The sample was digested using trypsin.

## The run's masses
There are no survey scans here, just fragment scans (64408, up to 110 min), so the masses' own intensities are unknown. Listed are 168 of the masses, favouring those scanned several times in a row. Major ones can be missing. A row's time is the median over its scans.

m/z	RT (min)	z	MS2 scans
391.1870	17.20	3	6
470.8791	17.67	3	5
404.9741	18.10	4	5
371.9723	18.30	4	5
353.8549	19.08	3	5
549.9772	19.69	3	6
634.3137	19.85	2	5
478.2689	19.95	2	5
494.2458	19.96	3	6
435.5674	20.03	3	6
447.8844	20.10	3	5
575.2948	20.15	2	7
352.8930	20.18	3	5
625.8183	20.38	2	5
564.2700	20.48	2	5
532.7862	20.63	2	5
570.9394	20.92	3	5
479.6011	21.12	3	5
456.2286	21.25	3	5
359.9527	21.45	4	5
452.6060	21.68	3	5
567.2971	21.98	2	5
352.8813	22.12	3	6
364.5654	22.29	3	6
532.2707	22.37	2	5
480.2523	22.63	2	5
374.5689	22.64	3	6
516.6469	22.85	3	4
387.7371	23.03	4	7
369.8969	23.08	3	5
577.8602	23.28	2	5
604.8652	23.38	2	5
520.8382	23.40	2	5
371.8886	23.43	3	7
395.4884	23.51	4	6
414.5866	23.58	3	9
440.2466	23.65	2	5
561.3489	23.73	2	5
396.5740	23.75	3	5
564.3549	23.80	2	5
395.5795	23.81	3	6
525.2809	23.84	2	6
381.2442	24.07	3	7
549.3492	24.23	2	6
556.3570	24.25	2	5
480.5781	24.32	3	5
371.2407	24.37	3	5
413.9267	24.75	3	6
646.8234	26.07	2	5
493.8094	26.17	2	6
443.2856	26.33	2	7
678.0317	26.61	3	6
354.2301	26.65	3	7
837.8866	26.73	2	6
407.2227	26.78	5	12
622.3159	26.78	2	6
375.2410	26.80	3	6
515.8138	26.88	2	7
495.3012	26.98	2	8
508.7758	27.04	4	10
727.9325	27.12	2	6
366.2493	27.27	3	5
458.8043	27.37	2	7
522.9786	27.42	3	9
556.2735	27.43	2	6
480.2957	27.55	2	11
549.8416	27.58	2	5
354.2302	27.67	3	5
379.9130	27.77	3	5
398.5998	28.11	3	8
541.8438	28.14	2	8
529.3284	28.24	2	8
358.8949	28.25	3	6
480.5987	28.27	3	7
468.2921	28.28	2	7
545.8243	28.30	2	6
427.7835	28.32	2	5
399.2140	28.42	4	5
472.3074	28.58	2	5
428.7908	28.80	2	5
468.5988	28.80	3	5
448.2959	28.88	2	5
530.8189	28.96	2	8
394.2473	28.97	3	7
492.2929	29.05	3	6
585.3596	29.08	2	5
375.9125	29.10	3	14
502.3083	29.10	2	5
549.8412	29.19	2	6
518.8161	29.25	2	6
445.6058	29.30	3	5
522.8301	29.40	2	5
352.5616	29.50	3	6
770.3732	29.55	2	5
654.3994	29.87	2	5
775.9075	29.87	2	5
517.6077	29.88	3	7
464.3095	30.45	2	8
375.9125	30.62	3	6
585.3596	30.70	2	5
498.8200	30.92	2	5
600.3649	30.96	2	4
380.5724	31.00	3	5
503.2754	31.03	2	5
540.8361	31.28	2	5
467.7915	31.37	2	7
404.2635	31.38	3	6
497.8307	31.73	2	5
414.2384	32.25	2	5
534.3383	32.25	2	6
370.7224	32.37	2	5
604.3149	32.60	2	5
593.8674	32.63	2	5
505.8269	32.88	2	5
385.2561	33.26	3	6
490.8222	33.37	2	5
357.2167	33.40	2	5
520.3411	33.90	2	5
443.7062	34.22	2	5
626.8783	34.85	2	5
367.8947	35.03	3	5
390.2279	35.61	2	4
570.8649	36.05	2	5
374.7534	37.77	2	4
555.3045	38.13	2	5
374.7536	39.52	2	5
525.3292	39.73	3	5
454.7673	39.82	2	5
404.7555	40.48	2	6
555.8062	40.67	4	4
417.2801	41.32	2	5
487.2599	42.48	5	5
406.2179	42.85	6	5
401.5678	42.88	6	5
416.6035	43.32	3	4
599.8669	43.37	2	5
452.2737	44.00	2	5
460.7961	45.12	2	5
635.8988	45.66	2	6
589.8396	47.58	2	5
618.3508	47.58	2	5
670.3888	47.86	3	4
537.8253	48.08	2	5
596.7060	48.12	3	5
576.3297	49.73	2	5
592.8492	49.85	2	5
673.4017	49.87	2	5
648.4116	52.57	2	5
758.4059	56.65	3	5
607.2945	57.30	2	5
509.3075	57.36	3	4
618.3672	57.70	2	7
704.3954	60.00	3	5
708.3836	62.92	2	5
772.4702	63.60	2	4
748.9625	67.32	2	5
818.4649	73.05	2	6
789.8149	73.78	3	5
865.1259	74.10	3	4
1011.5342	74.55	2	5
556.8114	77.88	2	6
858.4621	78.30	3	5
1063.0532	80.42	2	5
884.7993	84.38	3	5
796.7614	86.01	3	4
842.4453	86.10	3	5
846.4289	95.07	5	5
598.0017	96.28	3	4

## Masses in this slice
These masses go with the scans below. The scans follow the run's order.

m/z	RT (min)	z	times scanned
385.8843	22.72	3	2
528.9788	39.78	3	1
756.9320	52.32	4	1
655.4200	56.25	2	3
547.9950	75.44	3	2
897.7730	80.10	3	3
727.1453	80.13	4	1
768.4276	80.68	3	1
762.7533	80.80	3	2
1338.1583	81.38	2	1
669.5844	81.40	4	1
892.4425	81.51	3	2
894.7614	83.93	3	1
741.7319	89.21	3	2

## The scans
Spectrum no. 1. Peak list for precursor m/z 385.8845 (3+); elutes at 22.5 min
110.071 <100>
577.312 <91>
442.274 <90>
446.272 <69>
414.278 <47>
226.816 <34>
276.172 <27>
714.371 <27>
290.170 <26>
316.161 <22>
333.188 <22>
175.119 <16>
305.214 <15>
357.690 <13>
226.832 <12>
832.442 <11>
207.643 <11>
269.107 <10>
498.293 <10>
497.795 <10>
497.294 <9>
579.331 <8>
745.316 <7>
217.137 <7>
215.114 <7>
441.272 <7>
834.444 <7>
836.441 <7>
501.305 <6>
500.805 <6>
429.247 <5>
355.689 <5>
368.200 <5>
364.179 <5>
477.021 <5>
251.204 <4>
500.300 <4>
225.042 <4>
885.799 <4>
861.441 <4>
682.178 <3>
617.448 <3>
Plausible peptides:
  (+304.21)-HHMITGR [0.99]
Fragment ions: 175.12 [y1+]; 333.19 [y3+]; 446.27 [y4+]; 577.31 [y5+]; 714.37 [y6+]; 357.69 [y6++]; 442.27 [b1+]; 579.33 [b2+]; 290.17 [b2++]; 355.69 [b3++]; 215.11 [y2-NH3+]; 316.16 [y3-NH3+]; 429.25 [y4-NH3+]; 414.28 [a1+]; 269.11 [int HM]; 110.07 [imm. H]; 305.21 [intact tag]

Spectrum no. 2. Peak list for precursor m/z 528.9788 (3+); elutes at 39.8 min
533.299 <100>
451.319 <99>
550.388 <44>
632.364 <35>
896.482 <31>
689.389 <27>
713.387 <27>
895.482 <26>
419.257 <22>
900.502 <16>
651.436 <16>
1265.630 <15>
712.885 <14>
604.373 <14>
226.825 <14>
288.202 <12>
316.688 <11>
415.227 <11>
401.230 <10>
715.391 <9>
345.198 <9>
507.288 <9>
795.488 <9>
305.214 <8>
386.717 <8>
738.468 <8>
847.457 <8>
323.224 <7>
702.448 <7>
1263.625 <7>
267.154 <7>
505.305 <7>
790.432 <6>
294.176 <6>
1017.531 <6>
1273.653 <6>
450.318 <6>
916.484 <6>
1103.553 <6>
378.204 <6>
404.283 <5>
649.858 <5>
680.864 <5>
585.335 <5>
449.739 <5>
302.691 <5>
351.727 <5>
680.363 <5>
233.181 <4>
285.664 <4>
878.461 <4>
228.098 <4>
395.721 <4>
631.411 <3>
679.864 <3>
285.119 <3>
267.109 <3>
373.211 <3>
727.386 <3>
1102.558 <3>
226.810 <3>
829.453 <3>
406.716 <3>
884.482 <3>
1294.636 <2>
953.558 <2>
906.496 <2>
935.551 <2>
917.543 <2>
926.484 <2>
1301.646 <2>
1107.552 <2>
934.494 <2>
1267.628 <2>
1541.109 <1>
Plausible peptides:
  (+304.21)-NNVGTGSTVK(+304.21) [0.99]
Fragment ions: 451.32 [y1+]; 550.39 [y2+]; 651.44 [y3+]; 738.47 [y4+]; 795.49 [y5+]; 953.56 [y7+]; 419.26 [b1+]; 533.30 [b2+]; 632.36 [b3+]; 689.39 [b4+]; 790.43 [b5+]; 847.46 [b6+]; 934.49 [b7+]; 935.55 [y7-H2O+]; 829.45 [b6-H2O+]; 916.48 [b7-H2O+]; 1017.53 [b8-H2O+]; 505.31 [a2+]; 604.37 [a3+]; 906.50 [a7+]; 305.21 [intact tag]

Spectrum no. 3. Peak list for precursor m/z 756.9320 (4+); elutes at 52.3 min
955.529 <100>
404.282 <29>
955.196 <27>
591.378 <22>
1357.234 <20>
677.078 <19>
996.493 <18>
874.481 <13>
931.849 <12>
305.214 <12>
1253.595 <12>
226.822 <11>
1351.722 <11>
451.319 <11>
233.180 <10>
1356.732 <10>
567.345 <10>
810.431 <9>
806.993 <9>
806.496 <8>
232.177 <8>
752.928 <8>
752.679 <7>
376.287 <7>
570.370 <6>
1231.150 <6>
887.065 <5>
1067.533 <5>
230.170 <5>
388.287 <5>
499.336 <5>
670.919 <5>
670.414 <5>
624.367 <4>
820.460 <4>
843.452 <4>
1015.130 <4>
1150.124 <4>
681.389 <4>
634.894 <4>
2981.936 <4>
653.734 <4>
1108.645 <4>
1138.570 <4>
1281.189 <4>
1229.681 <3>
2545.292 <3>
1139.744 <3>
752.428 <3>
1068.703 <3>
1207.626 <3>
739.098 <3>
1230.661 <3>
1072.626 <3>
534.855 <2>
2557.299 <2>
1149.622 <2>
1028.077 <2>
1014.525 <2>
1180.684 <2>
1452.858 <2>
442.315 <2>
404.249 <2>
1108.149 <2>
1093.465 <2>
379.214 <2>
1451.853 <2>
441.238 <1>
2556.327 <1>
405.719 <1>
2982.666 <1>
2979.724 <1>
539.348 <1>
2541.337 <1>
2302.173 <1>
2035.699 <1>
Plausible peptides:
  (+304.21)-VYGGEADAADK(+304.21)AEAANK(+304.21)K(+304.21) [0.99]
Fragment ions: 451.32 [y1+]; 442.32 [y2++]; 499.34 [y3++]; 1068.70 [y4+]; 534.86 [y4++]; 1139.74 [y5+]; 570.37 [y5++]; 634.89 [y6++]; 670.41 [y7++]; 591.38 [y8+++]; 677.08 [y11+++]; 1072.63 [y12++]; 1108.15 [y13++]; 739.10 [y13+++]; 1229.68 [y16++]; 874.48 [y17+++]; 404.28 [b1+]; 567.35 [b2+]; 624.37 [b3+]; 681.39 [b4+]; 810.43 [b5+]; 996.49 [b7+]; 1067.53 [b8+]; 1138.57 [b9+]; 1253.60 [b10+]; 843.45 [b11++]; 1014.53 [b15++]; 376.29 [a1+]; 539.35 [a2+]; 752.43 [precursor-H2O++++]; 752.68 [precursor-NH3++++]; 305.21 [intact tag]; 670.92 [y7++ M+1]; 752.93 [precursor-NH3++++ M+1]; 1108.65 [y13++ M+1]

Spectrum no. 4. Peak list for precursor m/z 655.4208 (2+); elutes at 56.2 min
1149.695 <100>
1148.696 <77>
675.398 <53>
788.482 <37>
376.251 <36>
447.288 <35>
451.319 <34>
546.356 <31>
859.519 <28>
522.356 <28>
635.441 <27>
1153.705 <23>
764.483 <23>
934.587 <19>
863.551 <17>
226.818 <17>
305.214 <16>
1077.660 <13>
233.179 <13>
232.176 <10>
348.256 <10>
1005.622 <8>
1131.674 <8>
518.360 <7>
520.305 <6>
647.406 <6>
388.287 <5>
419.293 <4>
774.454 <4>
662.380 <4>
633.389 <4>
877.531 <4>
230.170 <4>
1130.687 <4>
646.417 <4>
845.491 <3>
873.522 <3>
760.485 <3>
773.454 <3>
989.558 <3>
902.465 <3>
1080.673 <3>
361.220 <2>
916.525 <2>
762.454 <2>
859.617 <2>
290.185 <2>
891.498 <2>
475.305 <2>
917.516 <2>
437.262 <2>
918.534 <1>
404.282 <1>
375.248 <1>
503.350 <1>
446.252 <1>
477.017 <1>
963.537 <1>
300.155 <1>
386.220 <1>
Plausible peptides:
  (+304.21)-AAVELAK(+304.21) [0.99]
Fragment ions: 451.32 [y1+]; 522.36 [y2+]; 635.44 [y3+]; 764.48 [y4+]; 863.55 [y5+]; 934.59 [y6+]; 376.25 [b1+]; 447.29 [b2+]; 546.36 [b3+]; 675.40 [b4+]; 788.48 [b5+]; 859.52 [b6+]; 348.26 [a1+]; 419.29 [a2+]; 518.36 [a3+]; 647.41 [a4+]; 760.49 [a5+]; 646.42 [precursor-H2O++]; 300.16 [int AVE]; 305.21 [intact tag]

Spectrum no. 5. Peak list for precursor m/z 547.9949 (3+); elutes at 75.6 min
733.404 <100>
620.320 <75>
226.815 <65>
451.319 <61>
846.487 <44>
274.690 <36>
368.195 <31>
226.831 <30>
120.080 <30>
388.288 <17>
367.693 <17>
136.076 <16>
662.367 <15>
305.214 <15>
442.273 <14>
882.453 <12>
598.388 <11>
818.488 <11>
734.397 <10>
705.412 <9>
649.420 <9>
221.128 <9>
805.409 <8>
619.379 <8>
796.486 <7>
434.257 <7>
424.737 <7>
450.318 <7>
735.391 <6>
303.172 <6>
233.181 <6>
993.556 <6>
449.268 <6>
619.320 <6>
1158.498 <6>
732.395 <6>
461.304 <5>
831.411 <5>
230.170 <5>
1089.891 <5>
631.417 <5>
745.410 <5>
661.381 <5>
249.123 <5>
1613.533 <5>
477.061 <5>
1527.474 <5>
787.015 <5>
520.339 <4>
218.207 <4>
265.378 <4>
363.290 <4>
Plausible peptides:
  (+304.21)-EADLIFTPK(+304.21) [0.99]
Fragment ions: 451.32 [y1+]; 274.69 [y2++]; 649.42 [y3+]; 796.49 [y4+]; 434.26 [b1+]; 620.32 [b3+]; 733.40 [b4+]; 846.49 [b5+]; 993.56 [b6+]; 705.41 [a4+]; 818.49 [a5+]; 221.13 [int FT-CO]; 249.12 [int FT]; 120.08 [imm. F]; 305.21 [intact tag]

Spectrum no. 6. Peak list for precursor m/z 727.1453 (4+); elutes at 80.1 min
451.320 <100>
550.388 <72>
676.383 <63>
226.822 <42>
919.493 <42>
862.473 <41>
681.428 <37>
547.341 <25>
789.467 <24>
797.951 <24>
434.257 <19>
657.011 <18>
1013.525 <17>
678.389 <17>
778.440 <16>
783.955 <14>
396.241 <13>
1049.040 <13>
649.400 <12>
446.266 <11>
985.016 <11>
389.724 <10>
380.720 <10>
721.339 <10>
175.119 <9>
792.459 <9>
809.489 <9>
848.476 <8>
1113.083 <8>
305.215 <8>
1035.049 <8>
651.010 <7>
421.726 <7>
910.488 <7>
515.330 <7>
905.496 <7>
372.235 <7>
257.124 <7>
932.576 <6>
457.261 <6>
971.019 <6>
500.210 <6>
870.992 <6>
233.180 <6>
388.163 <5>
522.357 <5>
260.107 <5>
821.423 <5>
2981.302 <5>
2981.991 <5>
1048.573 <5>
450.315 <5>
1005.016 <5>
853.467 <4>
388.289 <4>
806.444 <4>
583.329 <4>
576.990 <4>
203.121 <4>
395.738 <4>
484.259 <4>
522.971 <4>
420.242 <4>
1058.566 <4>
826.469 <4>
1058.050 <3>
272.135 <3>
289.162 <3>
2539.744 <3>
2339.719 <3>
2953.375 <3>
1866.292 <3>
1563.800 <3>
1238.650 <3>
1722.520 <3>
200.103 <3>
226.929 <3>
Plausible peptides:
  (+304.21)-EIELED(-18.01)K(+304.21)FENMGAQMVK(+304.21) [0.60]
  (+304.21)-EIELE(-18.01)DK(+304.21)FENMGAQMVK(+304.21) [0.25]
Positional isomers that this scan does not fully resolve.
Fragment ions (top candidate): 451.32 [y1+]; 550.39 [y2+]; 681.43 [y3+]; 809.49 [y4+]; 434.26 [b1+]; 547.34 [b2+]; 676.38 [b3+]; 789.47 [b4+]; 797.95 [b8++]; 862.47 [b9++]; 919.49 [b10++]; 985.02 [b11++]; 1013.53 [b12++]; 1049.04 [b13++]; 792.46 [y4-NH3+]; 853.47 [b9-H2O++]; 910.49 [b10-H2O++]; 1005.02 [b12-NH3++]; 200.10 [int AQ]; 257.12 [int GAQ]; 260.11 [int QM]; 388.16 [int MGAQ]; 305.22 [intact tag]

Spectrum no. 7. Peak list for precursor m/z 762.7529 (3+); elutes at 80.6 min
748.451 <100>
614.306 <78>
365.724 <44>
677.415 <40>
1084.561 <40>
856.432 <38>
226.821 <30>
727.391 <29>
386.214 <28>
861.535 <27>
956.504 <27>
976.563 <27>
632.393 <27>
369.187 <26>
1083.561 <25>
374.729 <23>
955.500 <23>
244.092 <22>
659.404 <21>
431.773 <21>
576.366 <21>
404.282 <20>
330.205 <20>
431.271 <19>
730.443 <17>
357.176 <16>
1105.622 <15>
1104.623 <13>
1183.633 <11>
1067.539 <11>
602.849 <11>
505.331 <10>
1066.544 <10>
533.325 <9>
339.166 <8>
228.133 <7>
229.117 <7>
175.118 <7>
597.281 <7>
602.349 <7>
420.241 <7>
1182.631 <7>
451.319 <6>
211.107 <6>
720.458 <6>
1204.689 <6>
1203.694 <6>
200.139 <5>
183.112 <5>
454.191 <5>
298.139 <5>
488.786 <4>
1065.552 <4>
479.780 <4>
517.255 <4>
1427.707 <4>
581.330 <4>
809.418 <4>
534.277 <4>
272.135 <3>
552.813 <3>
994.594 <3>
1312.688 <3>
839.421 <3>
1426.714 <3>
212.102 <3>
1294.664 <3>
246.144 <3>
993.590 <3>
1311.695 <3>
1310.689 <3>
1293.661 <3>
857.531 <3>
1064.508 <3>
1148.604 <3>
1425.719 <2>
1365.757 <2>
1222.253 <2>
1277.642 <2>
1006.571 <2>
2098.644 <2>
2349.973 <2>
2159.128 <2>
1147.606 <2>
Plausible peptides:
  (+304.21)-VTATAIDQVQVELPMPNR [0.99]
Fragment ions: 175.12 [y1+]; 386.21 [y3+]; 517.26 [y4+]; 614.31 [y5+]; 727.39 [y6+]; 856.43 [y7+]; 955.50 [y8+]; 1083.56 [y9+]; 1182.63 [y10+]; 1310.69 [y11+]; 1425.72 [y12+]; 404.28 [b1+]; 505.33 [b2+]; 576.37 [b3+]; 677.42 [b4+]; 748.45 [b5+]; 861.54 [b6+]; 976.56 [b7+]; 1104.62 [b8+]; 1203.69 [b9+]; 272.14 [y2-NH3+]; 369.19 [y3-NH3+]; 597.28 [y5-NH3+]; 1065.55 [y9-H2O+]; 1066.54 [y9-NH3+]; 1293.66 [y11-NH3+]; 659.40 [b4-H2O+]; 730.44 [b5-H2O+]; 720.46 [a5+]; 200.14 [int QV-CO]; 212.10 [int PN]; 228.13 [int QV]; 229.12 [int ID]; 244.09 [int DQ]; 357.18 [int IDQ]; 956.50 [y8+ M+1]; 1067.54 [y9-NH3+ M+1]; 1105.62 [b8+ M+1]; 1204.69 [b9+ M+1]; 1294.66 [y11-NH3+ M+1]; 1311.70 [y11+ M+1]; 1312.69 [y11+ M+2]; 1426.71 [y12+ M+1]; 1427.71 [y12+ M+2]

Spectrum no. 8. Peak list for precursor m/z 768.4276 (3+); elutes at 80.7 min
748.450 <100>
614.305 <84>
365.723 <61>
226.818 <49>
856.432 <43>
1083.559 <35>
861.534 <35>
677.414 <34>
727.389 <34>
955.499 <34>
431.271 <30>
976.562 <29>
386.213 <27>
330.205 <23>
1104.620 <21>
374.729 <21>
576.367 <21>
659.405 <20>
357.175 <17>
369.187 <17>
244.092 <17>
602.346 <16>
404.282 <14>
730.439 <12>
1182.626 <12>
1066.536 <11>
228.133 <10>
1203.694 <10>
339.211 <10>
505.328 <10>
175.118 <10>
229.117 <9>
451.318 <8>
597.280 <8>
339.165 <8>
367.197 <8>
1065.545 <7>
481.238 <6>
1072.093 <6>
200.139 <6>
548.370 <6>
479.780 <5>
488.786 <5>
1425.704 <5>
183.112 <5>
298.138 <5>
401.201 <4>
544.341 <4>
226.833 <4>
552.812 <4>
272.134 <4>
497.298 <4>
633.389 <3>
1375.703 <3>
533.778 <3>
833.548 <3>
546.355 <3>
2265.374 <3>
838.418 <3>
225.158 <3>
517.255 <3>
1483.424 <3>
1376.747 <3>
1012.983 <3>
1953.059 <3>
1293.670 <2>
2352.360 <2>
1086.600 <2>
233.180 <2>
Plausible peptides:
  (+304.21)-VTATAIDQVQVELP(+15.99)MPNR picked at isotope +1 [0.60]
  (+304.21)-VTATAIDQVQVELPM(+15.99)PNR picked at isotope +1 [0.25]
Positional isomers that this scan does not fully resolve.
Fragment ions (top candidate): 175.12 [y1+]; 386.21 [y3+]; 517.26 [y4+]; 404.28 [b1+]; 505.33 [b2+]; 576.37 [b3+]; 677.41 [b4+]; 748.45 [b5+]; 861.53 [b6+]; 976.56 [b7+]; 1104.62 [b8+]; 1203.69 [b9+]; 272.13 [y2-NH3+]; 369.19 [y3-NH3+]; 659.41 [b4-H2O+]; 730.44 [b5-H2O+]; 1086.60 [b8-H2O+]; 548.37 [a3+]; 357.18 [int IDQ]; 401.20 [int TAID]

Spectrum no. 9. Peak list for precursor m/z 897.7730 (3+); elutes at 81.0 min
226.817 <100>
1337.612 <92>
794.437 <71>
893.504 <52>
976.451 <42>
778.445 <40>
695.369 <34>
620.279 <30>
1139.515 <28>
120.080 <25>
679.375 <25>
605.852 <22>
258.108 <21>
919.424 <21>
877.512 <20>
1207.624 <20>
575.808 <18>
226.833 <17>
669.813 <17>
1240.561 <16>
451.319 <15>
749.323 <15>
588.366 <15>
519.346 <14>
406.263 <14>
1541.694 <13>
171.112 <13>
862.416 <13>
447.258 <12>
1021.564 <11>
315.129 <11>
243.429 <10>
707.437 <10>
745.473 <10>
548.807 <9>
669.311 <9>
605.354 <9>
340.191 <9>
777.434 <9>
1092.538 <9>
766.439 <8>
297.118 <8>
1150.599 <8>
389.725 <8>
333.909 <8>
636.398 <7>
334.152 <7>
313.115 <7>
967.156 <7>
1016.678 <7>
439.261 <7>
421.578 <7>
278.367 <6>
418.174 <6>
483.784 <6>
Plausible peptides:
  (+304.21)-TLC(+57.02)VVQEGFP(+15.99)TYGGLEGGAMER [0.99]
Fragment ions: 620.28 [y6+]; 749.32 [y7+]; 862.42 [y8+]; 919.42 [y9+]; 976.45 [y10+]; 1139.52 [y11+]; 1240.56 [y12+]; 406.26 [b1+]; 519.35 [b2+]; 679.38 [b3+]; 778.45 [b4+]; 877.51 [b5+]; 418.17 [y3-NH3+]; 297.12 [int QEG-H2O]; 315.13 [int QEG]; 120.08 [imm. F]

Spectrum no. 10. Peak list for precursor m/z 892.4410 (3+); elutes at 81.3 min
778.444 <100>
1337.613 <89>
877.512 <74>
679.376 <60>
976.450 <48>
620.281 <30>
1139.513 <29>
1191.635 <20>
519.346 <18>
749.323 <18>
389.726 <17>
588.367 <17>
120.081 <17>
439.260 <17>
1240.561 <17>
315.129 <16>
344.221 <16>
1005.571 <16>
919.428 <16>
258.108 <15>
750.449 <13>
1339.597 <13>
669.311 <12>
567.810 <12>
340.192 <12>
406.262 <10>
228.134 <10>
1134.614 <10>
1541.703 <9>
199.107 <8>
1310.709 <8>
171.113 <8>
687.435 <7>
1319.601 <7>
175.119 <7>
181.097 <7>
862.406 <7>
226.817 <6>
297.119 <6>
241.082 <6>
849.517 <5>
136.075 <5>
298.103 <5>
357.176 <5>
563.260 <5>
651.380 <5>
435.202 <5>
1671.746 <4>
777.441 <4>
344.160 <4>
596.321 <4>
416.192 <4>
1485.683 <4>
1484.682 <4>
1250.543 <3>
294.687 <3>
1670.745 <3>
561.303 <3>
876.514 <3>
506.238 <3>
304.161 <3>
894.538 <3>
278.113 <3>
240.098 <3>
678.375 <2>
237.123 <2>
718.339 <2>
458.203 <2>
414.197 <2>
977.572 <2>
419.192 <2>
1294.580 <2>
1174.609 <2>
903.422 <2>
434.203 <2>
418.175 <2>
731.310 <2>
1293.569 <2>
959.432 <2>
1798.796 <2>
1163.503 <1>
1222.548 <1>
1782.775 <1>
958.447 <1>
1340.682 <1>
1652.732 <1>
Compared with scan 9, the neutral mass is about 16.00 Da lighter. Shared peaks include that scan's b5+, y6+, y7+, y8+, y9+, y10+, y11+ and y12+.
Plausible peptides:
  (+304.21)-TLC(+57.02)VVQEGFPTYGGLEGGAMER [0.99]
Fragment ions: 175.12 [y1+]; 304.16 [y2+]; 435.20 [y3+]; 506.24 [y4+]; 563.26 [y5+]; 620.28 [y6+]; 749.32 [y7+]; 862.41 [y8+]; 919.43 [y9+]; 976.45 [y10+]; 1139.51 [y11+]; 1240.56 [y12+]; 1337.61 [y13+]; 669.31 [y13++]; 1484.68 [y14+]; 1541.70 [y15+]; 1670.75 [y16+]; 1798.80 [y17+]; 406.26 [b1+]; 519.35 [b2+]; 679.38 [b3+]; 778.44 [b4+]; 877.51 [b5+]; 1005.57 [b6+]; 1134.61 [b7+]; 1191.64 [b8+]; 418.18 [y3-NH3+]; 731.31 [y7-H2O+]; 958.45 [y10-H2O+]; 959.43 [y10-NH3+]; 1222.55 [y12-H2O+]; 1319.60 [y13-H2O+]; 1652.73 [y16-H2O+]; 1174.61 [b8-NH3+]; 651.38 [a3+]; 750.45 [a4+]; 849.52 [a5+]; 977.57 [a6+]; 171.11 [int GL]; 181.10 [int PT-H2O]; 199.11 [int PT]; 228.13 [int VQ]; 240.10 [int QE-H2O]; 258.11 [int QE]; 278.11 [int YGG]; 297.12 [int QEG-H2O]; 315.13 [int QEG]; 357.18 [int VQE]; 414.20 [int VQEG]; 419.19 [int PTYG]; 120.08 [imm. F]; 136.08 [imm. Y]; 1485.68 [y14+ M+1]; 1671.75 [y16+ M+1]

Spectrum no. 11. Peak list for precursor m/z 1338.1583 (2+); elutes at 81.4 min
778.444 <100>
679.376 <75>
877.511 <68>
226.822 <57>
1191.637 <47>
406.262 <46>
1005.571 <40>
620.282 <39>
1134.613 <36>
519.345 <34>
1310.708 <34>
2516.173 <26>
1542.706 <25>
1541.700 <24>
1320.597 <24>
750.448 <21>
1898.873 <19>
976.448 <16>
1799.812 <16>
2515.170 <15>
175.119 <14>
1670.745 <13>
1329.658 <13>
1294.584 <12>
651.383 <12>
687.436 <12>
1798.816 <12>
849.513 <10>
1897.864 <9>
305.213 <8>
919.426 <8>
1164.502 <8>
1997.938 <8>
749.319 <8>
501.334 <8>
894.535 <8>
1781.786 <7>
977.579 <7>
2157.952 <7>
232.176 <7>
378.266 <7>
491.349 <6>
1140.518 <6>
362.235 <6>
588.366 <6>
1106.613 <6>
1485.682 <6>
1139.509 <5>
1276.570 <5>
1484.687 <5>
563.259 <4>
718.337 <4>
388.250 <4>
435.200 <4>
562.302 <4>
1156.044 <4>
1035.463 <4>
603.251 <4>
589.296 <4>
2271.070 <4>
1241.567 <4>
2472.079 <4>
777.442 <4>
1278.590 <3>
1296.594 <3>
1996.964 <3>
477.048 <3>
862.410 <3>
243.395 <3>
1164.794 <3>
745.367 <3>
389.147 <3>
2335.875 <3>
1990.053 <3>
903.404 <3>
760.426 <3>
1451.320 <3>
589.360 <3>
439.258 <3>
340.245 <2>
The same neutral mass as scan 10, in a different charge state and at about the same time. Shared peaks include scan 10's y8+, y9+, y10+, y11+, y14+, y15+, y16+ and y17+.
Plausible peptides:
  (+304.21)-TLC(+57.02)VVQEGFPTYGGLEGGAMER [0.99]
Fragment ions: 175.12 [y1+]; 435.20 [y3+]; 563.26 [y5+]; 620.28 [y6+]; 749.32 [y7+]; 862.41 [y8+]; 919.43 [y9+]; 976.45 [y10+]; 1139.51 [y11+]; 1484.69 [y14+]; 1541.70 [y15+]; 1670.75 [y16+]; 1798.82 [y17+]; 1897.86 [y18+]; 406.26 [b1+]; 519.35 [b2+]; 679.38 [b3+]; 778.44 [b4+]; 877.51 [b5+]; 1005.57 [b6+]; 1134.61 [b7+]; 1191.64 [b8+]; 603.25 [y6-NH3+]; 1320.60 [y13-NH3+]; 1781.79 [y17-NH3+]; 501.33 [b2-H2O+]; 760.43 [b4-H2O+]; 378.27 [a1+]; 491.35 [a2+]; 651.38 [a3+]; 750.45 [a4+]; 849.51 [a5+]; 977.58 [a6+]; 1106.61 [a7+]; 1329.66 [precursor-NH3++]; 389.15 [int GAME]; 589.30 [int PTYGGL]; 305.21 [intact tag]; 1140.52 [y11+ M+1]; 1485.68 [y14+ M+1]; 1542.71 [y15+ M+1]; 1799.81 [y17+ M+1]; 1898.87 [y18+ M+1]

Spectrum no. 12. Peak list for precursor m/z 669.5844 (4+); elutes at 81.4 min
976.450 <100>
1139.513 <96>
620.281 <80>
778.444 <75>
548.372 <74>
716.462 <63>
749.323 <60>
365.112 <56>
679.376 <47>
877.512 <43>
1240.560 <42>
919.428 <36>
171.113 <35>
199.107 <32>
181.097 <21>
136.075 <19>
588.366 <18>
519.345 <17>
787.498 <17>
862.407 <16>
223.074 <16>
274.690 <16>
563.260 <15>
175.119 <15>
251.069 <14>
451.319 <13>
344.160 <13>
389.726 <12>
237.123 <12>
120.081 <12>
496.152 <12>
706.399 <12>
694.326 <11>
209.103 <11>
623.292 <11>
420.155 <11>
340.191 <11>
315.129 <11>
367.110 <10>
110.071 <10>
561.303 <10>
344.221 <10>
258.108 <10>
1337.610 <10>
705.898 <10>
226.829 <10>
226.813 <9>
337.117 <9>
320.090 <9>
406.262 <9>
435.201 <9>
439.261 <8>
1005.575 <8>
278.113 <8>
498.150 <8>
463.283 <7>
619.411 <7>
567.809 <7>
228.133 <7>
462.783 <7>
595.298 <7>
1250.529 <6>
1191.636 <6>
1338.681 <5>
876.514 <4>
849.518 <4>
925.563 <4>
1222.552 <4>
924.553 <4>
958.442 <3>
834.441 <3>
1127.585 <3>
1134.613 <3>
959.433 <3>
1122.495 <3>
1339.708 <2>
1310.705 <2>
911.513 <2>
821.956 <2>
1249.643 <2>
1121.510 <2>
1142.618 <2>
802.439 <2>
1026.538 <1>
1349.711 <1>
Same neutral mass as scan 11, in a different charge state and at about the same time. Shared peaks include scan 11's y3+, y5+, y6+, y7+, y8+, y9+, y10+ and y11+.
Plausible peptides:
  (+304.21)-TLC(+57.02)VVQEGFPTYGGLEGGAMER [0.99]
Fragment ions: 175.12 [y1+]; 435.20 [y3+]; 563.26 [y5+]; 620.28 [y6+]; 749.32 [y7+]; 862.41 [y8+]; 919.43 [y9+]; 976.45 [y10+]; 1139.51 [y11+]; 1240.56 [y12+]; 1337.61 [y13+]; 406.26 [b1+]; 519.35 [b2+]; 679.38 [b3+]; 778.44 [b4+]; 877.51 [b5+]; 1005.58 [b6+]; 1134.61 [b7+]; 1191.64 [b8+]; 958.44 [y10-H2O+]; 1121.51 [y11-H2O+]; 1122.50 [y11-NH3+]; 1222.55 [y12-H2O+]; 849.52 [a5+]; 171.11 [int GL]; 181.10 [int PT-H2O]; 199.11 [int PT]; 228.13 [int VQ]; 258.11 [int QE]; 278.11 [int YGG]; 315.13 [int QEG]; 120.08 [imm. F]; 136.08 [imm. Y]

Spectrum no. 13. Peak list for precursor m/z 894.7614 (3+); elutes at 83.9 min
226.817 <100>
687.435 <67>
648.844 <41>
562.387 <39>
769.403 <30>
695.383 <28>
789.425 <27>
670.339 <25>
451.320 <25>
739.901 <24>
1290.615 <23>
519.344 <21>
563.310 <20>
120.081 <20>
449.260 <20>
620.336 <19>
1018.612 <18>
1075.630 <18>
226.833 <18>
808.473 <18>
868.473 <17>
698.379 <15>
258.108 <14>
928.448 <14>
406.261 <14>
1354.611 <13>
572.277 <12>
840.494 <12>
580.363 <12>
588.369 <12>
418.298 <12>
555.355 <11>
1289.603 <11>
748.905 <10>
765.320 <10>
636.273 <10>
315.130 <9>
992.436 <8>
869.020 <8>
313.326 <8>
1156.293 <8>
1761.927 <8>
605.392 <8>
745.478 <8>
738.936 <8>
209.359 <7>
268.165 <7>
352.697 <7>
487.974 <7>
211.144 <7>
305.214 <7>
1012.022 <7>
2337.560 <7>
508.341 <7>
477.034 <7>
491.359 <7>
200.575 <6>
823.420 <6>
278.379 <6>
Plausible peptides:
  (+304.21)-TLC(+47.98)VVQEGFPTYGGLEGGAM(+15.99)ER [0.40]
Fragment ions: 636.27 [y6+]; 765.32 [y7+]; 992.44 [y10+]; 406.26 [b1+]; 519.34 [b2+]; 670.34 [b3+]; 769.40 [b4+]; 868.47 [b5+]; 572.28 [y6-CH4SO+]; 928.45 [y10-CH4SO+]; 1289.60 [y13-CH4SO+]; 120.08 [imm. F]; 305.21 [intact tag]

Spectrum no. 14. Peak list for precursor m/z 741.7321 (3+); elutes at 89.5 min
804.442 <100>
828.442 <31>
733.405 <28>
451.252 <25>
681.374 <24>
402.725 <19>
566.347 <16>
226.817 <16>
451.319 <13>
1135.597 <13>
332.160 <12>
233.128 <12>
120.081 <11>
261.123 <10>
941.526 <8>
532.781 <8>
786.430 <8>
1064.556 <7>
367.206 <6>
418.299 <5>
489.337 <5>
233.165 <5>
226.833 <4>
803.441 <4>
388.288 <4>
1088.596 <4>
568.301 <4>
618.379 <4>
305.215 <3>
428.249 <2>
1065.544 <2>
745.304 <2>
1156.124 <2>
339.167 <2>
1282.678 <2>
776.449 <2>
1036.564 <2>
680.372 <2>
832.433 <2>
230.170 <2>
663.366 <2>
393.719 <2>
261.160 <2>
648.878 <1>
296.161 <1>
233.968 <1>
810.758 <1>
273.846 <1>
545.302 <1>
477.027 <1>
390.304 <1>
Plausible peptides:
  (+304.21)-IAEDAPYAFLFN(+0.98)DK(+304.21) [0.99]
Fragment ions: 451.32 [y1+]; 566.35 [y2+]; 681.37 [y3+]; 828.44 [y4+]; 941.53 [y5+]; 1088.60 [y6+]; 418.30 [b1+]; 489.34 [b2+]; 618.38 [b3+]; 733.41 [b4+]; 804.44 [b5+]; 1064.56 [b7+]; 1135.60 [b8+]; 663.37 [y3-H2O+]; 786.43 [b5-H2O+]; 390.30 [a1+]; 776.45 [a5+]; 1036.56 [a7+]; 233.13 [int PY-CO]; 233.17 [int FL-CO]; 261.12 [int PY]; 261.16 [int FL]; 332.16 [int APY]; 120.08 [imm. F]; 305.22 [intact tag]

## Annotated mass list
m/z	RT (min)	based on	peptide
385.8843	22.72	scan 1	(+304.21)-HHMITGR
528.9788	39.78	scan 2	(+304.21)-NNVGTGSTVK(+304.21)
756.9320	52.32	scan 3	(+304.21)-VYGGEADAADK(+304.21)AEAANK(+304.21)K(+304.21)
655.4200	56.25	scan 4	(+304.21)-AAVELAK(+304.21)
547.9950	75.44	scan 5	(+304.21)-EADLIFTPK(+304.21)
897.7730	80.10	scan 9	(+304.21)-TLC(+57.02)VVQEGFP(+15.99)TYGGLEGGAMER
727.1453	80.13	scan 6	(+304.21)-EIELED(-18.01)K(+304.21)FENMGAQMVK(+304.21) (site uncertain)
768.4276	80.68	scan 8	(+304.21)-VTATAIDQVQVELP(+15.99)MPNR picked at isotope +1 (site uncertain)
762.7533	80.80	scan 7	(+304.21)-VTATAIDQVQVELPMPNR
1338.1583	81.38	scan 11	(+304.21)-TLC(+57.02)VVQEGFPTYGGLEGGAMER
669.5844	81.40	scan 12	(+304.21)-TLC(+57.02)VVQEGFPTYGGLEGGAMER
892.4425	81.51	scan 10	(+304.21)-TLC(+57.02)VVQEGFPTYGGLEGGAMER
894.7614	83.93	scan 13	(+304.21)-TLC(+47.98)VVQEGFPTYGGLEGGAM(+15.99)ER (only a guess)
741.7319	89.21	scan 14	(+304.21)-IAEDAPYAFLFN(+0.98)DK(+304.21)